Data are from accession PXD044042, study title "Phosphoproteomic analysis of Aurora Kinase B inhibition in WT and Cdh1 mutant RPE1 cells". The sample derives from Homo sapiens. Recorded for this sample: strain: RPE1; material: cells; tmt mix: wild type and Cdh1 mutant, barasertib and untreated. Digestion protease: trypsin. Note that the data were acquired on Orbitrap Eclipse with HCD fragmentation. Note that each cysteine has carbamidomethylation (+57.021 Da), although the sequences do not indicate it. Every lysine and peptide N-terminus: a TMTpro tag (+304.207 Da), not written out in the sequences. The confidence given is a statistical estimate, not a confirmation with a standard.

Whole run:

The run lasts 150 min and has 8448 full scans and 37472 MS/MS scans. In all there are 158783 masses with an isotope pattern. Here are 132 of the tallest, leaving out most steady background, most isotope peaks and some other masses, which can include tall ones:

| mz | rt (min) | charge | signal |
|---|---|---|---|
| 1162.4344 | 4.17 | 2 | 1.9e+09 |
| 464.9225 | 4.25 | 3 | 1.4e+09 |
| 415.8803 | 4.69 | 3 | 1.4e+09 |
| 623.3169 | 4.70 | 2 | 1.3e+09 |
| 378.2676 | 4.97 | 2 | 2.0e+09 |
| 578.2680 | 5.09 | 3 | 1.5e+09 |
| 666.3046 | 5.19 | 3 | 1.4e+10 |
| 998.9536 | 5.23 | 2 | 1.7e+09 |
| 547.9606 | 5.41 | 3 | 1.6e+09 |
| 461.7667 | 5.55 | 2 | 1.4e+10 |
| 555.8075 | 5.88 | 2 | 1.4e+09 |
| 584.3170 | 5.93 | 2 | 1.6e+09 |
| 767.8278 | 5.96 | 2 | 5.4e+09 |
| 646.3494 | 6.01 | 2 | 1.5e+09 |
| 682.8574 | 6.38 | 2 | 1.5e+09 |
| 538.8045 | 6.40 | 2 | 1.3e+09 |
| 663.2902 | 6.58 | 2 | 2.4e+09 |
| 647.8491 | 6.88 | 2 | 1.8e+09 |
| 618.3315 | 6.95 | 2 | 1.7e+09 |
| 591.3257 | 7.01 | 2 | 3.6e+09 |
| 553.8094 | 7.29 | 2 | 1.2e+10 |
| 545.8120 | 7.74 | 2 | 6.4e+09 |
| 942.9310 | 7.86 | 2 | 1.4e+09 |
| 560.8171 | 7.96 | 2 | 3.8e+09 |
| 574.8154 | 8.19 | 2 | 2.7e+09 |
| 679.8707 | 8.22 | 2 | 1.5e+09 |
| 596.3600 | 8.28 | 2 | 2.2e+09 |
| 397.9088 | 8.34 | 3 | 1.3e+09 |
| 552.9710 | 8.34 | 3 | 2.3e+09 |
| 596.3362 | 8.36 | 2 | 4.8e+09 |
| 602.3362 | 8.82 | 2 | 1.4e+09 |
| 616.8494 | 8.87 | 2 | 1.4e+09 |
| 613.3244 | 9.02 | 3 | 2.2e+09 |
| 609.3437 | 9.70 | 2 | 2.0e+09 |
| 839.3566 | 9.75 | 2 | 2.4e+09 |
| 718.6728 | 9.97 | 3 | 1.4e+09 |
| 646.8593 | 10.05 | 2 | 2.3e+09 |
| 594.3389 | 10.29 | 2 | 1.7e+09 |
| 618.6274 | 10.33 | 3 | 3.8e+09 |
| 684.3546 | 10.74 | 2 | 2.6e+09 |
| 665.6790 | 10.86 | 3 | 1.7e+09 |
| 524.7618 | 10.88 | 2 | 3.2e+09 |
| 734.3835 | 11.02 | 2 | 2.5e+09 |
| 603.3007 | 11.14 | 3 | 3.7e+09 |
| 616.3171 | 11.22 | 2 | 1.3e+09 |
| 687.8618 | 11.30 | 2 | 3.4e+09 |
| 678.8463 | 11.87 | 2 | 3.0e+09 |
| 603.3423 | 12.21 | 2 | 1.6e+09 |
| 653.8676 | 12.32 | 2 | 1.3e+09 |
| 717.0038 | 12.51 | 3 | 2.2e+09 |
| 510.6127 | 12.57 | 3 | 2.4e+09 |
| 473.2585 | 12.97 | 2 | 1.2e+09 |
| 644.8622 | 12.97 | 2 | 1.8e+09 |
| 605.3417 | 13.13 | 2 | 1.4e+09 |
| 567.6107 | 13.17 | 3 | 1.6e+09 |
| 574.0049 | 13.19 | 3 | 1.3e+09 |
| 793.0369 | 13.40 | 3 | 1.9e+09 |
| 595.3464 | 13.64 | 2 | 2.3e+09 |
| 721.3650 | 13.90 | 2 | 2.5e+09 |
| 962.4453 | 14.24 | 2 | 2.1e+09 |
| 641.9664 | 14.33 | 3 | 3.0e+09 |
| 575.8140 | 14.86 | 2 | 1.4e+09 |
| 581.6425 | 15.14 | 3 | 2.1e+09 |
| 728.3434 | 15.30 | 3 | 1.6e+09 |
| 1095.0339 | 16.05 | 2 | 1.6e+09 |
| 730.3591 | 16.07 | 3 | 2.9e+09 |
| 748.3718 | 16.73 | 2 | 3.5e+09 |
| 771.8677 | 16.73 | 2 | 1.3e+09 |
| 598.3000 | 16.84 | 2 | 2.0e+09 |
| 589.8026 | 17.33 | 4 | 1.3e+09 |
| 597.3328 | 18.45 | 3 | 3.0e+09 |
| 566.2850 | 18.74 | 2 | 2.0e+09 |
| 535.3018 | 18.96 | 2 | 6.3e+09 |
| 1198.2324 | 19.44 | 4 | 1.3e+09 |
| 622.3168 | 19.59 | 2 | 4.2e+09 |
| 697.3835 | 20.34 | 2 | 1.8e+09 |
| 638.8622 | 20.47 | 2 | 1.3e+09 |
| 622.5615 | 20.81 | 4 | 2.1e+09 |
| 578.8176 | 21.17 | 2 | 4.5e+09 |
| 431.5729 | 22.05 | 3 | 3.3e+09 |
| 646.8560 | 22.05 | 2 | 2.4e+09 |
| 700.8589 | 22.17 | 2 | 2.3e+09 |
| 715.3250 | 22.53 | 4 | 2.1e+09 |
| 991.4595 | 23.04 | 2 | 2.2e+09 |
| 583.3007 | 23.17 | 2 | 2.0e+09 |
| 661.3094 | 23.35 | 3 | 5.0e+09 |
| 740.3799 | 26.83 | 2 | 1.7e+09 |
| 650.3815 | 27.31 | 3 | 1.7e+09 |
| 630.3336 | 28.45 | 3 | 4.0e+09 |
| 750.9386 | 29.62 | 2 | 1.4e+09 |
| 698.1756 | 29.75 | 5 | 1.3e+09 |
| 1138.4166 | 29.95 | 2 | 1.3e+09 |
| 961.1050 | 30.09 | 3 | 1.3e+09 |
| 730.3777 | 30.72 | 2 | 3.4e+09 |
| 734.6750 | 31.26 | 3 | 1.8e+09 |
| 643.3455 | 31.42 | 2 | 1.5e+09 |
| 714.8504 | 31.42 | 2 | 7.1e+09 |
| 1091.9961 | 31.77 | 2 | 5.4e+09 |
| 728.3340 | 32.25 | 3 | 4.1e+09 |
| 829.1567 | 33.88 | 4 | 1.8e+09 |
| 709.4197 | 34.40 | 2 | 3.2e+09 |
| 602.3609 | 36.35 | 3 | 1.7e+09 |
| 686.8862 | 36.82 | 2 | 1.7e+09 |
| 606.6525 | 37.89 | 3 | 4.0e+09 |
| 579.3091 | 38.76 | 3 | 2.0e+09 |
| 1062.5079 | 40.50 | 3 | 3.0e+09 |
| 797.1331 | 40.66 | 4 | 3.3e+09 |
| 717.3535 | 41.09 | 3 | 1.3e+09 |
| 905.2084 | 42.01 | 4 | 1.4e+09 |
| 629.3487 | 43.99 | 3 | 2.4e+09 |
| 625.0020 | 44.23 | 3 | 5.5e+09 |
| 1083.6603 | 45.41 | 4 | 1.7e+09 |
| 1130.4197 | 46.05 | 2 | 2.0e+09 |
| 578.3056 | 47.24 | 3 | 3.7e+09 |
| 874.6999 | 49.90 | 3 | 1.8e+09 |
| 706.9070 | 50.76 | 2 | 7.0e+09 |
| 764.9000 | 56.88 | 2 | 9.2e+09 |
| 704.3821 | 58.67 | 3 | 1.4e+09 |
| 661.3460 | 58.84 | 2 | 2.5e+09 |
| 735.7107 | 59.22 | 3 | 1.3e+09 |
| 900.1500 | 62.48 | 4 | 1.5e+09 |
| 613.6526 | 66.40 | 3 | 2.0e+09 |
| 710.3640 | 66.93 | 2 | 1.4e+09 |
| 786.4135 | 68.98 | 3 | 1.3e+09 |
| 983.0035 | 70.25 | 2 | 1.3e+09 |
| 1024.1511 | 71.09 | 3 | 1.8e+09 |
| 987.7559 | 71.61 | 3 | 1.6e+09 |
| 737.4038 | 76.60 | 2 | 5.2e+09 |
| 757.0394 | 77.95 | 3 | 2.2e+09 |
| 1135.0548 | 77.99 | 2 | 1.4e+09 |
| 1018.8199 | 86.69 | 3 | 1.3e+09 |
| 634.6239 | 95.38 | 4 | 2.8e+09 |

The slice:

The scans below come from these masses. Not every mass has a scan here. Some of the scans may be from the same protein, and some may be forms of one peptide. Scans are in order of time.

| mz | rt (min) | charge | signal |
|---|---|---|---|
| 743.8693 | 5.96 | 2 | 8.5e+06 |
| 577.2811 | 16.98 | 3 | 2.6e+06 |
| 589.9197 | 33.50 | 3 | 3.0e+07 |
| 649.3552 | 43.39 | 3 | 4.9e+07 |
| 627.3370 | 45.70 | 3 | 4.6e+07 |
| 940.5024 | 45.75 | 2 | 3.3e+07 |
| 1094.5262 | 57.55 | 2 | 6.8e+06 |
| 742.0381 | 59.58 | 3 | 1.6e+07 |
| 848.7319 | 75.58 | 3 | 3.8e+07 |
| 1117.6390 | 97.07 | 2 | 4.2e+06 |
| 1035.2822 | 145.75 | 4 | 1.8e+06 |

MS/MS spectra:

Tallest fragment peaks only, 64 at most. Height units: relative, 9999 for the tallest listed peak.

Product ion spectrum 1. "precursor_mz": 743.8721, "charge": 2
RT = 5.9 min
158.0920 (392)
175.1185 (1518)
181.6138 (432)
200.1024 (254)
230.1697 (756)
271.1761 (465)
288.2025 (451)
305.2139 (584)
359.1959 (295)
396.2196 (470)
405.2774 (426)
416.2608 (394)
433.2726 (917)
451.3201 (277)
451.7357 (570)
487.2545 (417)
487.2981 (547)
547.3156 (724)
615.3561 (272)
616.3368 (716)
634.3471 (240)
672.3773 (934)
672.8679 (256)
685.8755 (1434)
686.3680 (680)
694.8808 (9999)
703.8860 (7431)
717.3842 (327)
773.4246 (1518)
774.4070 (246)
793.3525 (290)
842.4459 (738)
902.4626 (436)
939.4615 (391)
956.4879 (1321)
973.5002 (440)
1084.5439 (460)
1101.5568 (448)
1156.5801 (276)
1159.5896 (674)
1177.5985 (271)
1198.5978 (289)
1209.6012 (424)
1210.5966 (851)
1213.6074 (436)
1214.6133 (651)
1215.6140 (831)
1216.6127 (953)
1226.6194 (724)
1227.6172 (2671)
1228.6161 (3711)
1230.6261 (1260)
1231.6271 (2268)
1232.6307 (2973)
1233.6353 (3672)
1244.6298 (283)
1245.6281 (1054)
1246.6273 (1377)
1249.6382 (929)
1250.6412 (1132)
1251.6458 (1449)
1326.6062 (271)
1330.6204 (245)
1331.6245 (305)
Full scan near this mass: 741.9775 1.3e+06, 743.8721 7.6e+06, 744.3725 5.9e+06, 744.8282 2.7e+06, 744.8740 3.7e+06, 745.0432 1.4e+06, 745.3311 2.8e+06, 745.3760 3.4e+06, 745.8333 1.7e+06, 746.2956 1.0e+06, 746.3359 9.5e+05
Annotated peaks: {"y1": 175.1185, "y2": 288.2025, "y3": 416.2608, "y4": 487.2981, "y5": 615.3561, "y6": 672.3773, "y7": 773.4246, "b1": 433.2726, "b2": 547.3156, "y1-NH3": 158.0920, "y2-NH3": 271.1761, "y8-H3PO4": 842.4459, "y9-H3PO4": 956.4879, "b3-H3PO4": 616.3368, "b4-H3PO4": 717.3842, "b5-H3PO4": 774.4070, "b6-H3PO4": 902.4626, "b7-H3PO4": 973.5002, "b8-H3PO4": 1101.5568, "a1": 405.2774, "p-H3PO4^2": 694.8808, "whole tag": 305.2139}
Proposed peptides:
#1 QNS(ph)TGQAQIR (highly likely)
#2 QNST(ph)GQAQIR (less likely)
These differ only in where the modification sits.
Source protein: Ras GTPase-activating protein nGAP (RASAL2, Q9UJF2)

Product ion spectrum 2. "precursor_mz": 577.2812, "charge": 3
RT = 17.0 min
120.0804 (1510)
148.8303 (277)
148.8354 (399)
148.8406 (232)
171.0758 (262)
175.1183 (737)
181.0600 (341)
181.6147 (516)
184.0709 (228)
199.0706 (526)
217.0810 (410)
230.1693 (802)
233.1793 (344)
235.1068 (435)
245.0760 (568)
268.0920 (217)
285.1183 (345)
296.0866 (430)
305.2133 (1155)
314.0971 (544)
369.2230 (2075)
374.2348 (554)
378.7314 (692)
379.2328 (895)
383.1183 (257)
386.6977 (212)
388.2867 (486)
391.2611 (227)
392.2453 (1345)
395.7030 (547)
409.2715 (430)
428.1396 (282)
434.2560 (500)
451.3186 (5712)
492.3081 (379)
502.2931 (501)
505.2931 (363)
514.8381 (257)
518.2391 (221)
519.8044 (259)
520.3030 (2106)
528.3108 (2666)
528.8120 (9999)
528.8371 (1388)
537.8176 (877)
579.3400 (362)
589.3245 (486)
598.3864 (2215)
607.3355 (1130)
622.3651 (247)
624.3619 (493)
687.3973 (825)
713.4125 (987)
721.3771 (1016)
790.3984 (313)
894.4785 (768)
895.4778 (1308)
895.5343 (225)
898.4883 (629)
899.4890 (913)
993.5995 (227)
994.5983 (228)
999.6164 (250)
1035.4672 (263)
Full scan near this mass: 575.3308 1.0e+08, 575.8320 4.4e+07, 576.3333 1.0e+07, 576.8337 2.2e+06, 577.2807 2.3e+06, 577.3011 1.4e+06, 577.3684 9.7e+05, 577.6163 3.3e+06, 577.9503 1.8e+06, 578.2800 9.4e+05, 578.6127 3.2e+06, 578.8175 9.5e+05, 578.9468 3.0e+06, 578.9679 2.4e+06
Annotated peaks: {"y1": 451.3186, "y2": 598.3864, "y3": 713.4125, "b1": 392.2453, "b2": 520.3030, "b3": 607.3355, "b4": 721.3771, "b2-H2O": 502.2931, "b3-H2O": 589.3245, "b5-H3PO4": 790.3984, "a2": 492.3081, "a3": 579.3400, "Imm-F": 120.0804, "whole tag": 305.2133}
Proposed peptides:
#1 SQSNS(ph)EDFK (almost certain)
Source protein: Ras GTPase-activating protein nGAP (RASAL2, Q9UJF2)

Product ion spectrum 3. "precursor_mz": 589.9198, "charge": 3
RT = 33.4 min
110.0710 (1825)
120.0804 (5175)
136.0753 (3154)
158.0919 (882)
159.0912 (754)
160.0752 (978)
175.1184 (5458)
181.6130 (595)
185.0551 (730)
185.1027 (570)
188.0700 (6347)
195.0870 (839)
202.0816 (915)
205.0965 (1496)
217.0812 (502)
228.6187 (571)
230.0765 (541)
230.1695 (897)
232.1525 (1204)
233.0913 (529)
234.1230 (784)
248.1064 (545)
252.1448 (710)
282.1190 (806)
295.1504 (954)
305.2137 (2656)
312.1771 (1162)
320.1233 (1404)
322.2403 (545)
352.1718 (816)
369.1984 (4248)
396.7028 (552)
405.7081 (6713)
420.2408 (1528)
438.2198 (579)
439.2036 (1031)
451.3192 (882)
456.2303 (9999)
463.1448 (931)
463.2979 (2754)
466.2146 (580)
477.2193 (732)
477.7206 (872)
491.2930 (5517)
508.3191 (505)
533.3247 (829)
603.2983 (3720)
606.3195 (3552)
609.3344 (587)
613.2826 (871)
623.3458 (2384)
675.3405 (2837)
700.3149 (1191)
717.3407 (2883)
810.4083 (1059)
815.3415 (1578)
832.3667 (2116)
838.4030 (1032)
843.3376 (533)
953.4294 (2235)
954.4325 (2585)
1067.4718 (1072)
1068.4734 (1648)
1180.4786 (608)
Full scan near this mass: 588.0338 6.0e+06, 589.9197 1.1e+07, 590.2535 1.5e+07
Annotated peaks: {"y1": 175.1184, "y2": 312.1771, "y3": 369.1984, "y3^2": 185.1027, "y4": 456.2303, "y4^2": 228.6187, "y5": 603.2983, "y6": 717.3407, "y7": 832.3667, "b1": 491.2930, "b2": 606.3195, "y1-NH3": 158.0919, "y2-NH3": 295.1504, "y3-NH3": 352.1718, "y4-H2O": 438.2198, "y4-NH3": 439.2036, "y6-NH3": 700.3149, "y7-NH3": 815.3415, "b3-H3PO4": 675.3405, "b4-H3PO4": 838.4030, "b5-H3PO4": 953.4294, "b6-H3PO4": 1067.4718, "a1": 463.2979, "GH internal": 195.0870, "DN-CO internal": 202.0816, "DN internal": 230.0765, "SGH internal": 282.1190, "Imm-H": 110.0710, "Imm-F": 120.0804, "Imm-Y": 136.0753, "Imm-W": 159.0912, "whole tag": 305.2137, "b5-H3PO4 iso1": 954.4325}
Proposed peptides:
#1 WDS(ph)YDNFSGHR (almost certain)
Source protein: Tensin-1 (TNS1, Q9HBL0)

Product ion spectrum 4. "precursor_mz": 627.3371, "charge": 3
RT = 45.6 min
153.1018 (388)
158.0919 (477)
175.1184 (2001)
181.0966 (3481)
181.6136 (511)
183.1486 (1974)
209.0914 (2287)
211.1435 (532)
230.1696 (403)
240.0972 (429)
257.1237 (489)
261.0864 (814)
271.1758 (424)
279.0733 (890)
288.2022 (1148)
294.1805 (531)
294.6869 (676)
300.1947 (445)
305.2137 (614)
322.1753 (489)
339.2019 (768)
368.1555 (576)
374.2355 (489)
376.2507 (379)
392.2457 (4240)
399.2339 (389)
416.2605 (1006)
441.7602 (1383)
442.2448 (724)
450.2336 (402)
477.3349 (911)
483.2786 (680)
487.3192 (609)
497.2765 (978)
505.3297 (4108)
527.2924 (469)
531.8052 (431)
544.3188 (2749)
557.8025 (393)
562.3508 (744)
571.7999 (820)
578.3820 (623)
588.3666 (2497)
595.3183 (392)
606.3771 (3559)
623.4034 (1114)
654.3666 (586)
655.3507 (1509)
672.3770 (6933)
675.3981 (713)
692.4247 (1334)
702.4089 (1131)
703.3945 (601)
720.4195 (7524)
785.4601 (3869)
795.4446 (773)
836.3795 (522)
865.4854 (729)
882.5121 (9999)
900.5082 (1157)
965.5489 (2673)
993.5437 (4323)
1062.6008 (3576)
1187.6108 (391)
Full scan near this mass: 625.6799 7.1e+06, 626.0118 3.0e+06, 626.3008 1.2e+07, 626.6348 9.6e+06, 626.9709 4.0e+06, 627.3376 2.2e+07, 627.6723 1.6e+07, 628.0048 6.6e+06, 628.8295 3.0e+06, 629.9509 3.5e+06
Annotated peaks: {"y1": 175.1184, "y2": 288.2022, "y3": 416.2605, "y4": 544.3188, "y5": 672.3770, "y6": 785.4601, "y7": 882.5121, "y7^2": 441.7602, "b1": 392.2457, "b2": 505.3297, "b3": 606.3771, "b4": 720.4195, "y1-NH3": 158.0919, "y2-NH3": 271.1758, "y3-NH3": 399.2339, "y4-NH3": 527.2924, "y5-NH3": 655.3507, "y7-NH3": 865.4854, "y8-H3PO4": 965.5489, "y8-H3PO4^2": 483.2786, "y9-H3PO4": 1062.6008, "y9-H3PO4^2": 531.8052, "b2-H2O": 487.3192, "b3-H2O": 588.3666, "b4-H2O": 702.4089, "b4-NH3": 703.3945, "b6-H3PO4": 900.5082, "a2": 477.3349, "a3": 578.3820, "a4": 692.4247, "PI-CO internal": 183.1486, "PI internal": 211.1435, "QQ internal": 257.1237, "PT(ph) internal": 279.0733, "PIQ internal": 339.2019, "PIQQQ internal": 595.3183, "whole tag": 305.2137}
Proposed peptides:
#1 SLTNPT(ph)PIQQQLR (almost certain)
Source protein: Ras GTPase-activating protein nGAP (RASAL2, Q9UJF2)

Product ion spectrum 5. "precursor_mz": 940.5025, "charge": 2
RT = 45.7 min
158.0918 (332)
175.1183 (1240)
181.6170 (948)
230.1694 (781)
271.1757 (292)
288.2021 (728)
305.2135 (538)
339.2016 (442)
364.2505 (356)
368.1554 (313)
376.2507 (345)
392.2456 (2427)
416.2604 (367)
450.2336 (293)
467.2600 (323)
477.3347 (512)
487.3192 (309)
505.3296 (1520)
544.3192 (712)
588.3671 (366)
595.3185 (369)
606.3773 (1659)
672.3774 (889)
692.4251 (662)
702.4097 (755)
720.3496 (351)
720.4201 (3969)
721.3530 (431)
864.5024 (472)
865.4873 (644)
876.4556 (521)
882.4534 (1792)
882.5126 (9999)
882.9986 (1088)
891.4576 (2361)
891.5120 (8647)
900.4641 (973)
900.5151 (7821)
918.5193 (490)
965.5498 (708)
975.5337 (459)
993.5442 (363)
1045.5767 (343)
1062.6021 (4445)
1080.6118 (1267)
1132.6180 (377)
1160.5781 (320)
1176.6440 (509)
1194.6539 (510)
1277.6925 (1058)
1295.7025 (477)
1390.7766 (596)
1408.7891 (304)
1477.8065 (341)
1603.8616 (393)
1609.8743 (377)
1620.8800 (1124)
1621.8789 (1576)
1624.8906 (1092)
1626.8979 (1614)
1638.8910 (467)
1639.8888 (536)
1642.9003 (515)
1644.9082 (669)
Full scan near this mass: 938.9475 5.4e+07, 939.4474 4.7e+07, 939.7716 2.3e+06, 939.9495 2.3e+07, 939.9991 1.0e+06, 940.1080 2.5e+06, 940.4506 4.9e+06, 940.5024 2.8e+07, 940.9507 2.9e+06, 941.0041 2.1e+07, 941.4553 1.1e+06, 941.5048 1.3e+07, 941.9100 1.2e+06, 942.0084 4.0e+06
The same neutral mass as scan 4, in a different charge state and at about the same time. Shared peaks include that scan's b3, b4, y1, y2, y3, y4, y5 and y7.
Annotated peaks: {"y1": 175.1183, "y2": 288.2021, "y3": 416.2604, "y4": 544.3192, "y5": 672.3774, "y7": 882.5126, "y9": 1160.5781, "b1": 392.2456, "b2": 505.3296, "b3": 606.3773, "b4": 720.4201, "y1-NH3": 158.0918, "y2-NH3": 271.1757, "y7-NH3": 865.4873, "y8-H3PO4": 965.5498, "y9-H3PO4": 1062.6021, "y10-H3PO4": 1176.6440, "y11-H3PO4": 1277.6925, "y12-H3PO4": 1390.7766, "b2-H2O": 487.3192, "b3-H2O": 588.3671, "b4-H2O": 702.4097, "b6-H3PO4": 900.5151, "a1": 364.2505, "a2": 477.3347, "a4": 692.4251, "p-H3PO4^2": 891.5120, "PIQ internal": 339.2016, "PIQQ internal": 467.2600, "PIQQQ internal": 595.3185, "whole tag": 305.2135}
Proposed peptides:
#1 SLTNPT(ph)PIQQQLR (almost certain)
Source protein: Ras GTPase-activating protein nGAP (RASAL2, Q9UJF2)

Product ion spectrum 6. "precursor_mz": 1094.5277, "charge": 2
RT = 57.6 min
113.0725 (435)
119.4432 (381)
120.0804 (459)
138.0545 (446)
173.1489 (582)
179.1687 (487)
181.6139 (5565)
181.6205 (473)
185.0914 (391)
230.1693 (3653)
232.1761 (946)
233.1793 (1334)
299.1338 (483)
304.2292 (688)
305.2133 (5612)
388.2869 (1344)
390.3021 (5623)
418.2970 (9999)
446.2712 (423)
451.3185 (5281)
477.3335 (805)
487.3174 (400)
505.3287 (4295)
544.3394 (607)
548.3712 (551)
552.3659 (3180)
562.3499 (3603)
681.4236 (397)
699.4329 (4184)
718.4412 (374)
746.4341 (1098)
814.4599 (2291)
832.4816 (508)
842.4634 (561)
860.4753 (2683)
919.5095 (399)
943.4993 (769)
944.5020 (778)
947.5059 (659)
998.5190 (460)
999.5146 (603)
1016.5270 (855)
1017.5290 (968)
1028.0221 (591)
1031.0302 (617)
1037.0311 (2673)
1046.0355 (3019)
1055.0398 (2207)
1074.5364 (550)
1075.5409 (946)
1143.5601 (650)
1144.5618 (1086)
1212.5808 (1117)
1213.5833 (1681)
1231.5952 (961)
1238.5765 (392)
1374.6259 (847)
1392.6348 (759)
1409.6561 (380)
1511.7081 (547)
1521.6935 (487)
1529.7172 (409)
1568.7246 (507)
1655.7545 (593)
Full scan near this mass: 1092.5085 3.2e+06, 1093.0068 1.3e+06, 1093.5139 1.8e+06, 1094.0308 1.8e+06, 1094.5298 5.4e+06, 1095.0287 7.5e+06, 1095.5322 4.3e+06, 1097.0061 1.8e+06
Annotated peaks: {"y1": 451.3185, "y2": 552.3659, "y3": 699.4329, "y4": 814.4599, "y5": 943.4993, "y6": 1074.5364, "b1": 418.2970, "b2": 505.3287, "b3": 562.3499, "b5": 746.4341, "b6": 860.4753, "b7": 947.5059, "y3-H2O": 681.4236, "y7-H3PO4": 1143.5601, "b2-H2O": 487.3174, "b3-H2O": 544.3394, "b6-H2O": 842.4634, "b8-H3PO4": 1016.5270, "a1": 390.3021, "a2": 477.3335, "a5": 718.4412, "a6": 832.4816, "a7": 919.5095, "PS internal": 185.0914, "PSN internal": 299.1338, "Imm-F": 120.0804, "whole tag": 305.2133, "y5 iso1": 944.5020, "b8-H3PO4 iso1": 1017.5290}
Proposed peptides:
#1 LSGPSNSS(ph)MEDFTK (almost certain)
Source protein: Ras GTPase-activating protein nGAP (RASAL2, Q9UJF2)

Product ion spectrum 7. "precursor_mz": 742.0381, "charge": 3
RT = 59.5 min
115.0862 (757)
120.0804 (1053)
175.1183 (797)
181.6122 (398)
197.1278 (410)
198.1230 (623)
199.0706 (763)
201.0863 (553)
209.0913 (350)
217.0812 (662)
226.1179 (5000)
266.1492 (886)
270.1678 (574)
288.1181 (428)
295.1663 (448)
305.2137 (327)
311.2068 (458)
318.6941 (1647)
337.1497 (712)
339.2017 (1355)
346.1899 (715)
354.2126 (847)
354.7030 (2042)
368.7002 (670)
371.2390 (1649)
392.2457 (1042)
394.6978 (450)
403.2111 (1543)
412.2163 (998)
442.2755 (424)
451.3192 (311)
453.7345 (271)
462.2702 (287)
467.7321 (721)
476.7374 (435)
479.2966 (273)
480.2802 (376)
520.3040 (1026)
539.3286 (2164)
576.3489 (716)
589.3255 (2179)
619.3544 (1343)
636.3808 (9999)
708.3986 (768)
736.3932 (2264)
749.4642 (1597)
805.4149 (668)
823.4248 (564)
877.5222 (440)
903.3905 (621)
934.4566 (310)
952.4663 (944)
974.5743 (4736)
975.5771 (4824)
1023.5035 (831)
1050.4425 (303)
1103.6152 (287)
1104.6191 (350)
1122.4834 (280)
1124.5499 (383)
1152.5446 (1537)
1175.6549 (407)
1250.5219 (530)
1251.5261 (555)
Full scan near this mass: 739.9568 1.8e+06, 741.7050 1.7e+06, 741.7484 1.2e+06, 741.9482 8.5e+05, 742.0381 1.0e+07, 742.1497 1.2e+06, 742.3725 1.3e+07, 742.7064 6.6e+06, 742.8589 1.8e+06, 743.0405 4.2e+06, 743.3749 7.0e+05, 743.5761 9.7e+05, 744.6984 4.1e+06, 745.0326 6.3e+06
Annotated peaks: {"y1": 175.1183, "y3": 371.2390, "y4": 442.2755, "y5": 539.3286, "y5^2": 270.1678, "y6": 636.3808, "y6^2": 318.6941, "y7": 749.4642, "y8": 877.5222, "y9": 974.5743, "y10": 1103.6152, "b1": 392.2457, "b2": 520.3040, "b6": 1050.4425, "b8": 1250.5219, "y3-NH3": 354.2126, "y6-NH3": 619.3544, "b3-H3PO4": 589.3255, "b4-H3PO4": 736.3932, "b5-H3PO4": 823.4248, "b5-H2O": 903.3905, "b6-H3PO4": 952.4663, "b7-H3PO4": 1023.5035, "b8-H3PO4": 1152.5446, "PV internal": 197.1278, "PQ-CO internal": 198.1230, "SE-H2O internal": 199.0706, "EA internal": 201.0863, "SE internal": 217.0812, "PQ internal": 226.1179, "PPA internal": 266.1492, "SEA internal": 288.1181, "PQL internal": 339.2017, "PPAPV internal": 462.2702, "Imm-F": 120.0804, "whole tag": 305.2137, "y9 iso1": 975.5771, "y10 iso1": 1104.6191, "b8 iso1": 1251.5261}
Proposed peptides:
#1 SQS(ph)FSEAEPQLPPAPVR (almost certain)
Source protein: Tensin-1 (TNS1, Q9HBL0)

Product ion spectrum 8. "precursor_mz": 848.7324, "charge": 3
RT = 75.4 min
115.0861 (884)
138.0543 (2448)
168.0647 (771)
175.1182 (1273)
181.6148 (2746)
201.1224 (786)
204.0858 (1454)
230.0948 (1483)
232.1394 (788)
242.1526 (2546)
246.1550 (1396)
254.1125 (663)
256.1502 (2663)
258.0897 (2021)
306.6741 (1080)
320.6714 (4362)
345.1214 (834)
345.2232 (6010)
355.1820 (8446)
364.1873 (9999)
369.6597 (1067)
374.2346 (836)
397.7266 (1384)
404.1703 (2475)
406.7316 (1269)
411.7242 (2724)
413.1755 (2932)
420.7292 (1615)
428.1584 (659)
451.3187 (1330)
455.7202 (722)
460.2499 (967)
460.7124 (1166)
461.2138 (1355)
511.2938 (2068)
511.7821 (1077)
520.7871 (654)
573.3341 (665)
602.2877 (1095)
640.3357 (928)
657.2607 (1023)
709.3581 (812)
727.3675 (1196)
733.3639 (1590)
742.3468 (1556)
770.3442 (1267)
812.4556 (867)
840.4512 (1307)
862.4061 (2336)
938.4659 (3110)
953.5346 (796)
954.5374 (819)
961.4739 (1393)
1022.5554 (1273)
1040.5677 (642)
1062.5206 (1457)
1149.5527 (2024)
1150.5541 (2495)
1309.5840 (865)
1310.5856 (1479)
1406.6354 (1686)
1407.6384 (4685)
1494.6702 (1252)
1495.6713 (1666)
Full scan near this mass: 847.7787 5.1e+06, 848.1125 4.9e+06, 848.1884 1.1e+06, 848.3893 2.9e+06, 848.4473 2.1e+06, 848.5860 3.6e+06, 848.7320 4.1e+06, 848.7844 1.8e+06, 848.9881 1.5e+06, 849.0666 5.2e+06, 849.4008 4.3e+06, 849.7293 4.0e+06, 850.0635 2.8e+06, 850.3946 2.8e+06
Annotated peaks: {"y1": 175.1182, "y2": 232.1394, "y3": 345.2232, "y4": 460.2499, "y5": 573.3341, "y6": 733.3639, "y7": 862.4061, "y8": 961.4739, "y9": 1062.5206, "y10": 1149.5527, "y11": 1309.5840, "y12": 1406.6354, "b3^2": 369.6597, "b4^2": 413.1755, "b2-H3PO4": 511.2938, "b2-H3PO4^2": 256.1502, "b3-H3PO4": 640.3357, "b3-H3PO4^2": 320.6714, "b4-H3PO4": 727.3675, "b4-H3PO4^2": 364.1873, "b4-H2O^2": 404.1703, "b5-H3PO4": 840.4512, "b5-H3PO4^2": 420.7292, "b5-H2O^2": 460.7124, "b6-H3PO4": 953.5346, "b7-H3PO4": 1040.5677, "b7-H3PO4^2": 520.7871, "SL internal": 201.1224, "PC-CO internal": 230.0948, "PC internal": 258.0897, "SPC internal": 345.1214, "b5-H2O^2 iso1": 461.2138, "b6-H3PO4 iso1": 954.5374, "y10 iso1": 1150.5541}
Proposed peptides:
#1 S(ph)HESLLSPCSTVECLDLGR (almost certain)
Source protein: Ras GTPase-activating protein nGAP (RASAL2, Q9UJF2)

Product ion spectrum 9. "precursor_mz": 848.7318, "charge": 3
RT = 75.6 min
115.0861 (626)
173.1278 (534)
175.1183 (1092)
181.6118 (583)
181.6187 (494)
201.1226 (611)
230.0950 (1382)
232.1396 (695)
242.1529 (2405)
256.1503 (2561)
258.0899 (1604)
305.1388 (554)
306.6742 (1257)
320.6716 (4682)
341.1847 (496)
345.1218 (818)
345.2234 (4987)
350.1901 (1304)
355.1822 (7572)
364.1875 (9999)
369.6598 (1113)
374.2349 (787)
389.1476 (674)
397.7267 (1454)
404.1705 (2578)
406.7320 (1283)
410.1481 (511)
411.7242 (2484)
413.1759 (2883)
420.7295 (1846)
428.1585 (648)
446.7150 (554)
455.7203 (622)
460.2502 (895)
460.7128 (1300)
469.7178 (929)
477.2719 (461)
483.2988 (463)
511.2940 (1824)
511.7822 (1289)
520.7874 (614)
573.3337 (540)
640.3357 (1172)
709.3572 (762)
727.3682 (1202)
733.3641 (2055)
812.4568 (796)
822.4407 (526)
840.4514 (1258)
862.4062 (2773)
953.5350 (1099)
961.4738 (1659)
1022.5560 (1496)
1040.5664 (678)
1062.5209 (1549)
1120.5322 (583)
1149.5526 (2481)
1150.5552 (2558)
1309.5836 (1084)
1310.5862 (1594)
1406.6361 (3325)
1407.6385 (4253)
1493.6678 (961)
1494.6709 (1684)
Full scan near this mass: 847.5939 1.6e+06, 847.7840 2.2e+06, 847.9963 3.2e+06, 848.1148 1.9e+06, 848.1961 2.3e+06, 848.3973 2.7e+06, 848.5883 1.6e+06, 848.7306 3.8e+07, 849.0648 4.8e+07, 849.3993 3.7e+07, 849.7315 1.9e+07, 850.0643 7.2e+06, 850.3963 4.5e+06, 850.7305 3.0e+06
Same precursor as scan 8 and at about the same time. The peaks in common include that scan's y5, y6, y7, y8, y9, y10, y11 and y12.
Annotated peaks: {"y1": 175.1183, "y2": 232.1396, "y3": 345.2234, "y4": 460.2502, "y5": 573.3337, "y6": 733.3641, "y7": 862.4062, "y8": 961.4738, "y9": 1062.5209, "y10": 1149.5526, "y11": 1309.5836, "y12": 1406.6361, "y13": 1493.6678, "b2^2": 305.1388, "b3^2": 369.6598, "b4^2": 413.1759, "b5^2": 469.7178, "b2-H3PO4": 511.2940, "b2-H3PO4^2": 256.1503, "b3-H3PO4": 640.3357, "b3-H3PO4^2": 320.6716, "b4-H3PO4": 727.3682, "b4-H3PO4^2": 364.1875, "b4-H2O^2": 404.1705, "b5-H3PO4": 840.4514, "b5-H3PO4^2": 420.7295, "b5-H2O^2": 460.7128, "b6-H3PO4": 953.5350, "b6-H3PO4^2": 477.2719, "b7-H3PO4": 1040.5664, "b7-H2O": 1120.5322, "b7-H3PO4^2": 520.7874, "SL-CO internal": 173.1278, "SL internal": 201.1226, "PC-CO internal": 230.0950, "PC internal": 258.0899, "SPC internal": 345.1218, "VEC internal": 389.1476, "y10 iso1": 1150.5552, "y11 iso1": 1310.5862, "y12 iso1": 1407.6385, "y13 iso1": 1494.6709}
Proposed peptides:
#1 S(ph)HESLLSPCSTVECLDLGR (almost certain)
Source protein: Ras GTPase-activating protein nGAP (RASAL2, Q9UJF2)

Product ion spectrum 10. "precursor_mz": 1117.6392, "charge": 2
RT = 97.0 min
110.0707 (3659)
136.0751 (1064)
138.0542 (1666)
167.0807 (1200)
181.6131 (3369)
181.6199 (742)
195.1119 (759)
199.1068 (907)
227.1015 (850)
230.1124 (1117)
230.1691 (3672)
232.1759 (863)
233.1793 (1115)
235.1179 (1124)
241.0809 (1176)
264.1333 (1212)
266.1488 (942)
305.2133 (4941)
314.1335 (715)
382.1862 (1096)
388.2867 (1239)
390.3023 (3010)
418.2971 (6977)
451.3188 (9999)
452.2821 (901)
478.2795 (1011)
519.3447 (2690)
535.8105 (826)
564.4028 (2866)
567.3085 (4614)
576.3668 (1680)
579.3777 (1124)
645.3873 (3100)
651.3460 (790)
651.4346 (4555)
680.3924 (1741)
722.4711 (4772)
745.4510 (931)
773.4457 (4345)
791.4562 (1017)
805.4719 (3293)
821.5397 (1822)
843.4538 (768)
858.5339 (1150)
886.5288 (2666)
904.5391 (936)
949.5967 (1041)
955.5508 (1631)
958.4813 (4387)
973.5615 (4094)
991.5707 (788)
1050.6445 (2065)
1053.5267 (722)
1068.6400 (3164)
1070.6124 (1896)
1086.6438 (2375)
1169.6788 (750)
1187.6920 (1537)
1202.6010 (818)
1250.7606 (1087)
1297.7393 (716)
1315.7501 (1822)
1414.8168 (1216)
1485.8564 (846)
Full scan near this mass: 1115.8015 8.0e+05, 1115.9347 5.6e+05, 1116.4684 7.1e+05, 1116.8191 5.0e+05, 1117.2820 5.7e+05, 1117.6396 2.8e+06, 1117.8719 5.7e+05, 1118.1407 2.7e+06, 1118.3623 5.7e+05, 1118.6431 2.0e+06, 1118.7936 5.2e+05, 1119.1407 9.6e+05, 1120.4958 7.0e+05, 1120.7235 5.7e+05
Annotated peaks: {"y1": 451.3188, "y2": 564.4028, "y3": 651.4346, "y4": 722.4711, "y5": 821.5397, "y6": 949.5967, "y7": 1050.6445, "y9": 1250.7606, "b1": 418.2971, "b2": 519.3447, "b3": 576.3668, "b4-H3PO4": 645.3873, "b5-H3PO4": 773.4457, "b6-H3PO4": 886.5288, "b7-H3PO4": 973.5615, "b7-H2O": 1053.5267, "b8-H3PO4": 1086.6438, "b9-H3PO4": 1187.6920, "b10-H3PO4": 1315.7501, "b11-H3PO4": 1414.8168, "b12-H3PO4": 1485.8564, "a1": 390.3023, "p-H3PO4^2": 1068.6400, "TQ internal": 230.1124, "whole tag": 305.2133}
Proposed peptides:
#1 LTGS(ph)QLSITQVASIK (highly likely)
#2 LTGSQLS(ph)ITQVASIK (less likely)
These differ only in where the modification sits.
Source protein: Ras GTPase-activating protein nGAP (RASAL2, Q9UJF2)

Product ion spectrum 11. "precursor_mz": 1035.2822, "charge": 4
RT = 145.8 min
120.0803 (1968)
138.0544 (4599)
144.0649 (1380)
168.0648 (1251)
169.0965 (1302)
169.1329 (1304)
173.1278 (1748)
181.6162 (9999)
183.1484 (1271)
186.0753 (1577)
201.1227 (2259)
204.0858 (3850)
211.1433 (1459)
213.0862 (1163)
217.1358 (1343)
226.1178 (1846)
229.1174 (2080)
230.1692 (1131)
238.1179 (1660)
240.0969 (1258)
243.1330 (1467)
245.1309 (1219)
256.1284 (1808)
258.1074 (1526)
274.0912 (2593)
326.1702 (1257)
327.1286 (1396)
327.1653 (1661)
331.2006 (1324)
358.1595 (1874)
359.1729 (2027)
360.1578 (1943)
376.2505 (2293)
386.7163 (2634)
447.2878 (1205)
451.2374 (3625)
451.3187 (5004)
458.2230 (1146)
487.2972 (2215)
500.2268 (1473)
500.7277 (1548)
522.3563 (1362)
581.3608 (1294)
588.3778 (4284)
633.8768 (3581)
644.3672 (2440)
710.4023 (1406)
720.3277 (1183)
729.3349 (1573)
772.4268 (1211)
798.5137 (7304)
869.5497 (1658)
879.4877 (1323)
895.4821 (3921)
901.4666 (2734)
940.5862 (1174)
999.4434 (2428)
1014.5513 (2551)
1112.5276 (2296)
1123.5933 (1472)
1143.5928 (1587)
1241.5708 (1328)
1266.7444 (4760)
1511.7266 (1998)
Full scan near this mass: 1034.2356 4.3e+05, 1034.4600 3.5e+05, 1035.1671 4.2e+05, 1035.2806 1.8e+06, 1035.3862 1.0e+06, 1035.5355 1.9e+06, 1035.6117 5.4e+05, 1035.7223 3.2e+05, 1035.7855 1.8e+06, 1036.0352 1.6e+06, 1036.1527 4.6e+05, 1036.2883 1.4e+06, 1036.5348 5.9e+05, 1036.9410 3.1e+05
Annotated peaks: {"y1": 451.3187, "y2": 588.3778, "y4": 798.5137, "y5": 869.5497, "y6": 940.5862, "y10": 1266.7444, "y10^2": 633.8768, "b1": 376.2505, "b2": 447.2878, "b6": 999.4434, "b7": 1112.5276, "b8": 1241.5708, "b4-H3PO4": 644.3672, "b5-H3PO4": 772.4268, "b6-H3PO4": 901.4666, "b7-H3PO4": 1014.5513, "b8-H3PO4": 1143.5928, "PAS-H2O internal": 238.1179, "PAS internal": 256.1284, "PASA internal": 327.1653, "DLE internal": 358.1595, "LNM internal": 359.1729, "MLD internal": 360.1578, "IEQS internal": 458.2230}
Proposed peptides:
#1 AAS(ph)QQEIEQSIETLNMLMLDLEPASAAAPLHK (highly likely)
Source protein: Tensin-1 (TNS1, Q9HBL0)

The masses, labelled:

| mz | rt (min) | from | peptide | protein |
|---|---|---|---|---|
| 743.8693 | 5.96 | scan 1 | QNS(ph)TGQAQIR (site uncertain) | RASAL2 |
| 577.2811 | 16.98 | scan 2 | SQSNS(ph)EDFK | RASAL2 |
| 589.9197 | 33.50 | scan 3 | WDS(ph)YDNFSGHR | TNS1 |
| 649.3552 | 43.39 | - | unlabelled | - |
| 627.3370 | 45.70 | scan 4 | SLTNPT(ph)PIQQQLR | RASAL2 |
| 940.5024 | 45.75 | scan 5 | SLTNPT(ph)PIQQQLR | RASAL2 |
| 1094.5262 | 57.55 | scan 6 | LSGPSNSS(ph)MEDFTK | RASAL2 |
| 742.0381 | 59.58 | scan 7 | SQS(ph)FSEAEPQLPPAPVR | TNS1 |
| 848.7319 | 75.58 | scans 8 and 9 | S(ph)HESLLSPCSTVECLDLGR | RASAL2 |
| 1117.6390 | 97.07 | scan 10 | LTGS(ph)QLSITQVASIK (site uncertain) | RASAL2 |
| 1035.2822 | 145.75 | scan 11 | AAS(ph)QQEIEQSIETLNMLMLDLEPASAAAPLHK | TNS1 |

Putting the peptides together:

- Scans 1, 2, 4, 5, 6, 8, 9 and 10: 6 peptides of Ras GTPase-activating protein nGAP (RASAL2, Q9UJF2). These scans cover residues 89-107, 615-627, 733-747, 814-836 and 862-871 of its 1139 residues.
- Scans 3, 7 and 11: 3 peptides of Tensin-1 (TNS1, Q9HBL0). These scans cover residues 461-471, 744-760 and 824-855 of its 1839 residues.